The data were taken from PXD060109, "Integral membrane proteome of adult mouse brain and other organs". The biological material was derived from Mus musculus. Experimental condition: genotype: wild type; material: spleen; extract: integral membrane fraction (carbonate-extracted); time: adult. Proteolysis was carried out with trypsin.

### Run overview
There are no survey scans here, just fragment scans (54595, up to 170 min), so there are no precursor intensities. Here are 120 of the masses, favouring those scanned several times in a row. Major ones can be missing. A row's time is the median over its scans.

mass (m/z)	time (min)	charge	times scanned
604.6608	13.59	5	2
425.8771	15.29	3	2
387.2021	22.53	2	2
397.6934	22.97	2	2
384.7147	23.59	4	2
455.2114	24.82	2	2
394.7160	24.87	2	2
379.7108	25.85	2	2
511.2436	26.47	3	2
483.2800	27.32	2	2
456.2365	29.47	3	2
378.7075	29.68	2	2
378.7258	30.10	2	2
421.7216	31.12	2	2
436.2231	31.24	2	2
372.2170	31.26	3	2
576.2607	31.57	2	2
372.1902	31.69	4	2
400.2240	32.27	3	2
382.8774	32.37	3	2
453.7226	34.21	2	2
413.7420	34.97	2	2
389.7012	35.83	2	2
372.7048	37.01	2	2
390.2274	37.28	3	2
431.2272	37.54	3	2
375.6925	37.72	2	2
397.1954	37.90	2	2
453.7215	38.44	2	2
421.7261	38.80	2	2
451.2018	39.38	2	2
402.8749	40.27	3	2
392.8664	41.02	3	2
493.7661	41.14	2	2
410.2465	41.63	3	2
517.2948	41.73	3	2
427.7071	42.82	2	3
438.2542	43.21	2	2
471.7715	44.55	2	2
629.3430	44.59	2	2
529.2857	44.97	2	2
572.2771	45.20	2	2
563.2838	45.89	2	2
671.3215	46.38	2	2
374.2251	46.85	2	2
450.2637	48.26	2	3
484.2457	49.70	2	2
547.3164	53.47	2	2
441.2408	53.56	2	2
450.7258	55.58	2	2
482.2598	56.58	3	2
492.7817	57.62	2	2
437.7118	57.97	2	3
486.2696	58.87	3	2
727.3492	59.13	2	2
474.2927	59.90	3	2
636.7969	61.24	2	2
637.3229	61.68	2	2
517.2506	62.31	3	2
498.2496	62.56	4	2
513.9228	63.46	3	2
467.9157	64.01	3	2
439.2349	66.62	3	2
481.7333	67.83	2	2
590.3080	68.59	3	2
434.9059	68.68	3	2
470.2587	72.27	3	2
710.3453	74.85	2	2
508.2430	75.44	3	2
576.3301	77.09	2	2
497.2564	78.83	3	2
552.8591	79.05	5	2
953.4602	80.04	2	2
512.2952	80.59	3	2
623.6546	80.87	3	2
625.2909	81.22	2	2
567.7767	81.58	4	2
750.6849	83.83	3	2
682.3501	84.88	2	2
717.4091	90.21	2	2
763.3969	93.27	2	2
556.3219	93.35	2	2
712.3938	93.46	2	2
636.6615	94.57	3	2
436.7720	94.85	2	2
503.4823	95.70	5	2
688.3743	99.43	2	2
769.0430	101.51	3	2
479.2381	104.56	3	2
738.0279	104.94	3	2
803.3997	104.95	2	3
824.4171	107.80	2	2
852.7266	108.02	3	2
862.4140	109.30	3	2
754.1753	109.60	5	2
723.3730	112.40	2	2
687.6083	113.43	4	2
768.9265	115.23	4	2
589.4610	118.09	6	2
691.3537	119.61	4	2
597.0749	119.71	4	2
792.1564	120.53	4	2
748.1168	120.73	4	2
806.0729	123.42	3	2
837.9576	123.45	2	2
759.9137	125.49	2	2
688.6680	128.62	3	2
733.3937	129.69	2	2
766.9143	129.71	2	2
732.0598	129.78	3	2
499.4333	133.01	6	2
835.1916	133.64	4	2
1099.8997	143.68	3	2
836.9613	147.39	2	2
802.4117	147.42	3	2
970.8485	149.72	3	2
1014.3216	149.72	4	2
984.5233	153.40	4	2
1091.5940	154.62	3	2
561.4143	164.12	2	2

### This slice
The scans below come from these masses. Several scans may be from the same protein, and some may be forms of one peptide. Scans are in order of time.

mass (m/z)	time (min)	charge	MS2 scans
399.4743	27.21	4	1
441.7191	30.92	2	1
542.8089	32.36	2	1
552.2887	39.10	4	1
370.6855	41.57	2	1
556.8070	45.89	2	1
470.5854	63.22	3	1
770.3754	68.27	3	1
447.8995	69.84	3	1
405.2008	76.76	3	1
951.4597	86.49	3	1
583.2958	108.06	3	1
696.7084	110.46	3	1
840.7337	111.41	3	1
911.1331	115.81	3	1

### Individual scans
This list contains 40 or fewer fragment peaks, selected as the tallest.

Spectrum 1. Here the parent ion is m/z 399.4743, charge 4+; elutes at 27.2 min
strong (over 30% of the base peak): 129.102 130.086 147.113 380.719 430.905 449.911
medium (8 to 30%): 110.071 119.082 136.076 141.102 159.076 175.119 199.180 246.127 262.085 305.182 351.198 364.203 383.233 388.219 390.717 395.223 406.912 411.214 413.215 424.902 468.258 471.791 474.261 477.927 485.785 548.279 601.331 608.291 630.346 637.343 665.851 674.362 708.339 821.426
Ion assignments: y1 +K (147.113), y3 +GT (305.182), y6 +STD (608.291), b12+++ (430.905), b13++ +G (674.362), b13+++ (449.911), y1-H2O (129.102), y1-NH3 (130.086), b7-NH3++ (380.719), b9-NH3++ (485.785), b12-NH3++ (637.343), b13-NH3++ (665.851), int GT (159.076)
Proposed peptide: RRPGRPGPLSTDGTK, 90%
From: Neutrophil cytosol factor 1 (Ncf1, Q09014)

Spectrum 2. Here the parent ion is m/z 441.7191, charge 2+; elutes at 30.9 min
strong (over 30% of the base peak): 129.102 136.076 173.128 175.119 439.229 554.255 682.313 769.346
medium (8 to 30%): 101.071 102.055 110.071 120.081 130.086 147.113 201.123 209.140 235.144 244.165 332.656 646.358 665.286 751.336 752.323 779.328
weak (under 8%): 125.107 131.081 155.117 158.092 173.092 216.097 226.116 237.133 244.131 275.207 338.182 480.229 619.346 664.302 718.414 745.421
Ion assignments: y1 +R (175.119), y2 +Y (338.182), y3 +T (439.229), y4 +D (554.255), y5 +Q (682.313), y6 +S (769.346), b2 +LS (201.123), y1-NH3 (158.092), y5-H2O (664.302), y5-NH3 (665.286), y5-H2O++ (332.656), y6-H2O (751.336), y6-NH3 (752.323), a2 (173.128), int SQ (216.097), immonium Q (101.071), immonium Y (136.076)
Proposed peptide: LSQDTYR, 99%
From: Neutrophil cytosol factor 1 (Ncf1, Q09014)

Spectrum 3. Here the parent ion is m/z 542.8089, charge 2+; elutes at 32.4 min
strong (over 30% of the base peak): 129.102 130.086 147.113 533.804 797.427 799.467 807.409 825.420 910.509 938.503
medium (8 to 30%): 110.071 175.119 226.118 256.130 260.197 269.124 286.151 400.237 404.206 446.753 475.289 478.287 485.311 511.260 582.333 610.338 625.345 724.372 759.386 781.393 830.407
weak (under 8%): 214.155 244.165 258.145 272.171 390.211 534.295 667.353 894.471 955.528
Ion assignments: y1 +K (147.113), y2 +I (260.197), y5 +GGT (475.289), y8 +PQV (799.467), y8++ (400.237), y9++ +R (478.287), b2 +ER (286.151), b4 +PQ (511.260), b6 +VG (667.353), b7 +G (724.372), b8 +T (825.420), b9 +I (938.503), y1-H2O (129.102), y1-NH3 (130.086), b2-NH3 (269.124), b8-H2O (807.409), b8-H2O++ (404.206), a8 (797.427), a9 (910.509), p-H2O++ (533.804), p-NH3++ (534.295), int PQ (226.118)
Proposed peptide: ERPQVGGTIK, 99%
From: Cytochrome b-245 light chain (Cyba, Q61462)

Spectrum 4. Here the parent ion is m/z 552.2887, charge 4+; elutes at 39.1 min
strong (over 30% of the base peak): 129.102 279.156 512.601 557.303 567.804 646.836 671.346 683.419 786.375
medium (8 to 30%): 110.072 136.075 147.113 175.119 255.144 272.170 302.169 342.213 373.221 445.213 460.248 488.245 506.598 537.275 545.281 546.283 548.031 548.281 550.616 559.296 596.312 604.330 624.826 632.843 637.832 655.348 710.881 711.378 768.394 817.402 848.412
Ion assignments: y1 +R (175.119), y2 +P (272.170), y3 +T (373.221), y4 +S (460.248), y5 +P (557.303), y5++ (279.156), y6 +N (671.346), y7 +D (786.375), y16+++ (548.281), b11++ (567.804), b12++ +G (596.312), b13++ +T (646.836), b14++ +K (710.881), b15++ +D (768.394), b15+++ (512.601), b16+++ +N (550.616), y2-NH3 (255.144), b6-NH3 (604.330), b11-NH3++ (559.296), b13-H2O++ (637.832), p-NH3++++ (548.031), int LST (302.169), b14++ 13C (711.378)
Proposed peptide: RPGRPGPLSTDGTKDNPSTPR, 99%
From: Neutrophil cytosol factor 1 (Ncf1, Q09014)

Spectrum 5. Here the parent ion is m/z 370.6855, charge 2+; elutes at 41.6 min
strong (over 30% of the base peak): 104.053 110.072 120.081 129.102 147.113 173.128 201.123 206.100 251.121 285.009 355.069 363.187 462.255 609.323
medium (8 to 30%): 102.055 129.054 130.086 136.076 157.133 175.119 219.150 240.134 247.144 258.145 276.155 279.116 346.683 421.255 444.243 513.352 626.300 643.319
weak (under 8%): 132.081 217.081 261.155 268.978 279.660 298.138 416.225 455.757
Ion assignments: none made
Proposed peptide: unknown

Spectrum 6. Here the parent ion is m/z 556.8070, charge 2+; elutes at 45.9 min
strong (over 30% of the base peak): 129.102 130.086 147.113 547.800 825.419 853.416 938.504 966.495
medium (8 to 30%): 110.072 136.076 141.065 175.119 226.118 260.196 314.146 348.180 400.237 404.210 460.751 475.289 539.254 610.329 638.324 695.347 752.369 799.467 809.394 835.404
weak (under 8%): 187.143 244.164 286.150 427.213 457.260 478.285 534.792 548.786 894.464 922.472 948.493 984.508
Against scan 3, this peptide measures about 28.00 Da heavier. The peaks in common include scan 3's y1, y2, y5, y8, y8++ and y9++. Moved by the same mass: scan 3's b2 to 314.146, b4 to 539.254, b6 to 695.347, b7 to 752.369, b8 to 853.416.
Ion assignments: y1 +K (147.113), y2 +I (260.196), y5 +GGT (475.289), y8 +PQV (799.467), y8++ (400.237), y9++ +R (478.285), b2 +[+27.9949]-ER (314.146), b4 +PQ (539.254), b5 +V (638.324), b6 +G (695.347), b6++ (348.180), b7 +G (752.369), b8 +T (853.416), b8++ (427.213), b9 +I (966.495), y1-H2O (129.102), y1-NH3 (130.086), b8-H2O (835.404), b9-H2O (948.493), a2 (286.150), a5 (610.329), a8 (825.419), a9 (938.504), p-H2O++ (547.800), int PQ (226.118)
Proposed peptide: [+27.9949]-ERPQVGGTIK, 75%
From: Cytochrome b-245 light chain (Cyba, Q61462), if the peptide is right

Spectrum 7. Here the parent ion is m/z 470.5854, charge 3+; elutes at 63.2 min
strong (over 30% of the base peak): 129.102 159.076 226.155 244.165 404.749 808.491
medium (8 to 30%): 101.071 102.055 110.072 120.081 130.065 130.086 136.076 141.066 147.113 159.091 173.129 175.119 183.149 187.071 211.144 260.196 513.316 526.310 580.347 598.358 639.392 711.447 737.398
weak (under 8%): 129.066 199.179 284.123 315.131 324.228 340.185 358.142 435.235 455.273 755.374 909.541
Ion assignments: y1 +K (147.113), y2 +P (244.165), y5 +EPK (598.358), y7 +PI (808.491), y7++ (404.749), y8 +T (909.541), y8++ (455.273), b2 +GE (187.071), b3 +Q (315.131), y1-H2O (129.102), y1-NH3 (130.086), y2-H2O (226.155), y5-H2O (580.347), a2 (159.076), int PI-CO (183.149), int PI (211.144), int PIE (340.185), immonium Q (101.071), immonium E (102.055), immonium W (159.091)
Proposed peptide: GEQWTPIEPKPK, 99%
From: Cytochrome b-245 light chain (Cyba, Q61462)

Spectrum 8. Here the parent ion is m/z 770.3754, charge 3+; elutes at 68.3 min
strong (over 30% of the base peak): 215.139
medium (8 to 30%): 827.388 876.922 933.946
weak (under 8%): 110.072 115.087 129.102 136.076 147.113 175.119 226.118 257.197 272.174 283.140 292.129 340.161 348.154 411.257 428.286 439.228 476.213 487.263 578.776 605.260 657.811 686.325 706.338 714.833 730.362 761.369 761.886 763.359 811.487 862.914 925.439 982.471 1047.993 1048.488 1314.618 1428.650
Ion assignments: y2 +PV (215.139), b2 +KK (257.197), b2++ (129.102), b11++ (578.776), b13 +SA (1314.618), b13++ (657.811), b14++ +G (686.325), b15 +G (1428.650), b15++ (714.833), b16++ +P (763.359), b17++ +Q (827.388), b18++ +V (876.922), b19++ +N (933.946), b20++ +P (982.471), b21++ +M (1047.993), b19-NH3++ (925.439), int PQ (226.118), int GPQ (283.140), int GGPQ (340.161), int PQVN (439.228), b21++ 13C (1048.488)
Proposed peptide: KKPSEGEEEAASAGGPQVNPMPV, 99%
From: Cytochrome b-245 light chain (Cyba, Q61462)

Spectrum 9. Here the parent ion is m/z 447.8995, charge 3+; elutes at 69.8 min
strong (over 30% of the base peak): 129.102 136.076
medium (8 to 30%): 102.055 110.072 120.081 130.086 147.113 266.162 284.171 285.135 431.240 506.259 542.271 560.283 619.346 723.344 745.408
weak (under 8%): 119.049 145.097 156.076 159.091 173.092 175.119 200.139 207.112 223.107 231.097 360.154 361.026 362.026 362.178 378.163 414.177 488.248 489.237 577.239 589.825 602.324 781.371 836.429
Ion assignments: y1 +K (147.113), y2 +H (284.171), y3 +F (431.240), y4 +E (560.283), y5 +Y (723.344), y5++ (362.178), y6 +I (836.429), b4 (506.259), b5 +I (619.346), y1-H2O (129.102), y1-NH3 (130.086), y2-H2O (266.162), y4-H2O (542.271), b4-H2O (488.248), b4-NH3 (489.237), b5-NH3 (602.324), int TE (231.097), int FH (285.135), int FTE-H2O (360.154), int FTE (378.163), int EFH (414.177), int YEFH (577.239), immonium E (102.055), immonium H (110.072), immonium F (120.081), immonium Y (136.076)
Proposed peptide: KFTEIYEFHK, 99%
From: Neutrophil cytosol factor 1 (Ncf1, Q09014)

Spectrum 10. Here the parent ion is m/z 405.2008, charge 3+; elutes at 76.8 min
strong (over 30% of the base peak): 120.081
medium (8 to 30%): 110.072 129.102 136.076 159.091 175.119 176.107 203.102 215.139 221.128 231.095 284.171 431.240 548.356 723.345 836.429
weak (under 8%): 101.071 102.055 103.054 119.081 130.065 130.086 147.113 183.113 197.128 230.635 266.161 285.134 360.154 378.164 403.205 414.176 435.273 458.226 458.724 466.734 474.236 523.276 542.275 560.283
Against scan 9, this peptide measures about 128.10 Da lighter. Shared peaks include scan 9's y1, y2, y3, y4, y5 and y6. Moved by the same mass: scan 9's b4 to 378.164 (b3 here).
Ion assignments: y1 +K (147.113), y2 +H (284.171), y3 +F (431.240), y4 +E (560.283), y5 +Y (723.345), y6 +I (836.429), b3 +FTE (378.164), y1-H2O (129.102), y1-NH3 (130.086), y2-H2O (266.161), y4-H2O (542.275), y7-H2O++ (474.236), b3-H2O (360.154), a2 (221.128), int TE-CO (203.102), int TE (231.095), int FH (285.134), int EFH (414.176), immonium E (102.055), immonium H (110.072), immonium F (120.081), immonium Y (136.076)
Proposed peptide: FTEIYEFHK, 99%
From: Neutrophil cytosol factor 1 (Ncf1, Q09014)

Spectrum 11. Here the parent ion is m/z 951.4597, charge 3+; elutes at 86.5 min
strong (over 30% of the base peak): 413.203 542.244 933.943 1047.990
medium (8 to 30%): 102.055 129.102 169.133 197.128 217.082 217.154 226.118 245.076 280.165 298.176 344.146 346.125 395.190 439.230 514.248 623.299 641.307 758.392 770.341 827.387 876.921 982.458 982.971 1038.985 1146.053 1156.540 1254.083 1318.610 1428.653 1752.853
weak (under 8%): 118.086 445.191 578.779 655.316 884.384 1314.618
Against scan 8, this peptide measures about 543.25 Da heavier. Recurring here: that scan's b2++, b11++, b13, b15, b17++, b18++, b19++ and b21++. Shifted by that mass, divided by the ion's charge: that scan's b20++ to 1254.083 (b25++ here), y2 to 758.392 (y7 here).
Ion assignments: y1 +V (118.086), y2 +V (217.154), y7 (758.392), b2++ +KK (129.102), b11 (1156.540), b11++ (578.779), b13 +SA (1314.618), b15 +GG (1428.653), b17++ +PQ (827.387), b18 +V (1752.853), b18++ (876.921), b19++ +N (933.943), b21++ +PM (1047.990), b23++ +PV (1146.053), b25++ +TD (1254.083), b26++ +E (1318.610), b21-H2O++ (1038.985), int PV-CO (169.133), int PV (197.128), int SE (217.082), int PQ (226.118), int DE (245.076), int PVT-H2O (280.165), int PVT (298.176), int DEV (344.146), int TDE (346.125), int PVTD (413.203), int PQVN (439.230), int VTDE (445.191), int PVTDE (542.244), immonium E (102.055)
Proposed peptide: KKPSEGEEEAASAGGPQVNPMPVTDEVV, 90%
From: Cytochrome b-245 light chain (Cyba, Q61462)

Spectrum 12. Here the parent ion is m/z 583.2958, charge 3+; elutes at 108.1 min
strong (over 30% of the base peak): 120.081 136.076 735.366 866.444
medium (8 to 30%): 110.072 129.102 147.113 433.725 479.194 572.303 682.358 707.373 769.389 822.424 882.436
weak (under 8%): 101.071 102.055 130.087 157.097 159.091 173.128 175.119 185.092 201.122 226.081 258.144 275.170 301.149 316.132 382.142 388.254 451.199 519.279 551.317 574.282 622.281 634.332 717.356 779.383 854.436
Ion assignments: y1 +K (147.113), y2 +Q (275.170), y3 +L (388.254), y4 +Y (551.317), y5 +M (682.358), y6 +S (769.389), y7 +P (866.444), y7++ (433.725), b3 +KGD (301.149), b5++ +IT (258.144), b6 +G (572.303), b7 +Y (735.366), b8 +F (882.436), y1-H2O (129.102), y1-NH3 (130.087), b7-H2O (717.356), a7 (707.373), a8 (854.436), int PS-CO (157.097), int PS (185.092), int PSM (316.132), int SMY (382.142), int PSMY (479.194), immonium Q (101.071), immonium F (120.081), immonium Y (136.076)
Proposed peptide: KGDITGYFPSMYLQK, 99%
From: Neutrophil cytosol factor 1 (Ncf1, Q09014)

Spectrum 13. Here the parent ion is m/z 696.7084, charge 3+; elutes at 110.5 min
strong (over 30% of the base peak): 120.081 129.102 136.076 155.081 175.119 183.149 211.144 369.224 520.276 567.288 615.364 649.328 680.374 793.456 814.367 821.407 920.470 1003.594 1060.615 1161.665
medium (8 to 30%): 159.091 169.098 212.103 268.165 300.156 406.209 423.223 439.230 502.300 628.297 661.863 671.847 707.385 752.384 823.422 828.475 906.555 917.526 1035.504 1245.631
Ion assignments: y1 +R (175.119), y3 +TY (439.230), y4 +Q (567.288), y5 +L (680.374), y6 +I (793.456), y8 +PI (1003.594), y8++ (502.300), y9 +G (1060.615), y10 +T (1161.665), b8 (814.367), int GP (155.081), int PI-CO (183.149), int PI (211.144), int GPI (268.165), int ADI (300.156), immonium Y (136.076)
Proposed peptide: DGKNNVADITGPIILQTYR, 99%
From: Neutrophil cytosol factor 1 (Ncf1, Q09014)

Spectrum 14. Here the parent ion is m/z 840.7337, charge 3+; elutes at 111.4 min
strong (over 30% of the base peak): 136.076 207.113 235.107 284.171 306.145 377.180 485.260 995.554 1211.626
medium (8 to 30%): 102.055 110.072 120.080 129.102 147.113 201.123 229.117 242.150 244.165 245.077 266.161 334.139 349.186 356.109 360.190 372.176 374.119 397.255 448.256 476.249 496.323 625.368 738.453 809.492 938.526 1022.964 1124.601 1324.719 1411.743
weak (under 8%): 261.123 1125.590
Ion assignments: y1 +K (147.113), y2 +H (284.171), y3 +I (397.255), y4 +V (496.323), y5 +E (625.368), y6 +I (738.453), y7 +A (809.492), y8 +E (938.526), y9 +G (995.554), y10 +E (1124.601), y11 +S (1211.626), y12 +L (1324.719), y13 +S (1411.743), y18++ (1022.964), b2 +AY (235.107), b3 +A (306.145), b4 +A (377.180), b5 +V (476.249), y1-H2O (129.102), y2-H2O (266.161), a2 (207.113), a4 (349.186), a5 (448.256), int SL (201.123), int VE (229.117), int AAV (242.150), int ED (245.077), int EED-H2O (356.109), int EED (374.119), immonium E (102.055), immonium H (110.072), immonium Y (136.076)
Proposed peptide: AYAAVEEDEMSLSEGEAIEVIHK, 99%
From: Neutrophil cytosol factor 1 (Ncf1, Q09014)

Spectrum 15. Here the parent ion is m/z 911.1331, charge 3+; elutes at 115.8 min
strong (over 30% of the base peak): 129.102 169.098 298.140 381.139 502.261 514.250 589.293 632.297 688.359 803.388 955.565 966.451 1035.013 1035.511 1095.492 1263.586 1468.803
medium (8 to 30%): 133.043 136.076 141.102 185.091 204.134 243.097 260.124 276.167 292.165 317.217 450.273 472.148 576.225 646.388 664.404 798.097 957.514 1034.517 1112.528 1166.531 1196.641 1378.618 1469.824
Ion assignments: y2 +TR (276.167), y4 +PE (502.261), y5 +S (589.293), y6 +V (688.359), y7 +D (803.388), y8 +Y (966.451), y9 +E (1095.492), y10 +A (1166.531), y11 +P (1263.586), y11++ (632.297), y12 +D (1378.618), b2 +YK (292.165), b9 (955.565), b14 (1468.803), int PA-CO (141.102), int PA (169.098), int PS (185.091), int PAE (298.140), int PAPLA (450.273), int PSTLD (514.250), immonium Y (136.076)
Proposed peptide: YKPAPLATLPSTLDPAEYDVSPETR, 99%
From: NADH dehydrogenase [ubiquinone] 1 beta subcomplex subunit 4 (Ndufb4, Q9CQC7)

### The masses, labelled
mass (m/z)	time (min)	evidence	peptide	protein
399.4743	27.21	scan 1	RRPGRPGPLSTDGTK	Ncf1
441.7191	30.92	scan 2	LSQDTYR	Ncf1
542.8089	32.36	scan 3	ERPQVGGTIK	Cyba
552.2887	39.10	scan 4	RPGRPGPLSTDGTKDNPSTPR	Ncf1
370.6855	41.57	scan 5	unassigned	-
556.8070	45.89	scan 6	[+27.9949]-ERPQVGGTIK (uncertain)	Cyba, if the peptide is right
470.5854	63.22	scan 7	GEQWTPIEPKPK	Cyba
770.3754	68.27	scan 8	KKPSEGEEEAASAGGPQVNPMPV	Cyba
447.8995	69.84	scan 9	KFTEIYEFHK	Ncf1
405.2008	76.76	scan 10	FTEIYEFHK	Ncf1
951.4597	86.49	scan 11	KKPSEGEEEAASAGGPQVNPMPVTDEVV	Cyba
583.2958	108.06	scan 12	KGDITGYFPSMYLQK	Ncf1
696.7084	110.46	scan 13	DGKNNVADITGPIILQTYR	Ncf1
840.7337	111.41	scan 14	AYAAVEEDEMSLSEGEAIEVIHK	Ncf1
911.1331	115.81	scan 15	YKPAPLATLPSTLDPAEYDVSPETR	Ndufb4

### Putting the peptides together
- Scans 1, 2, 4, 9, 10, 12, 13 and 14: 8 peptides of Neutrophil cytosol factor 1 (Ncf1, Q09014). These scans cover residues 43-52, 144-162, 236-258, 268-282, 320-326 and 337-358 of its 390 residues.
- Scans 3, 7, 8 and 11: 4 peptides of Cytochrome b-245 light chain (Cyba, Q61462). These scans cover residues 128-149 and 165-192 of its 192 residues. Scan 6 may belong here too.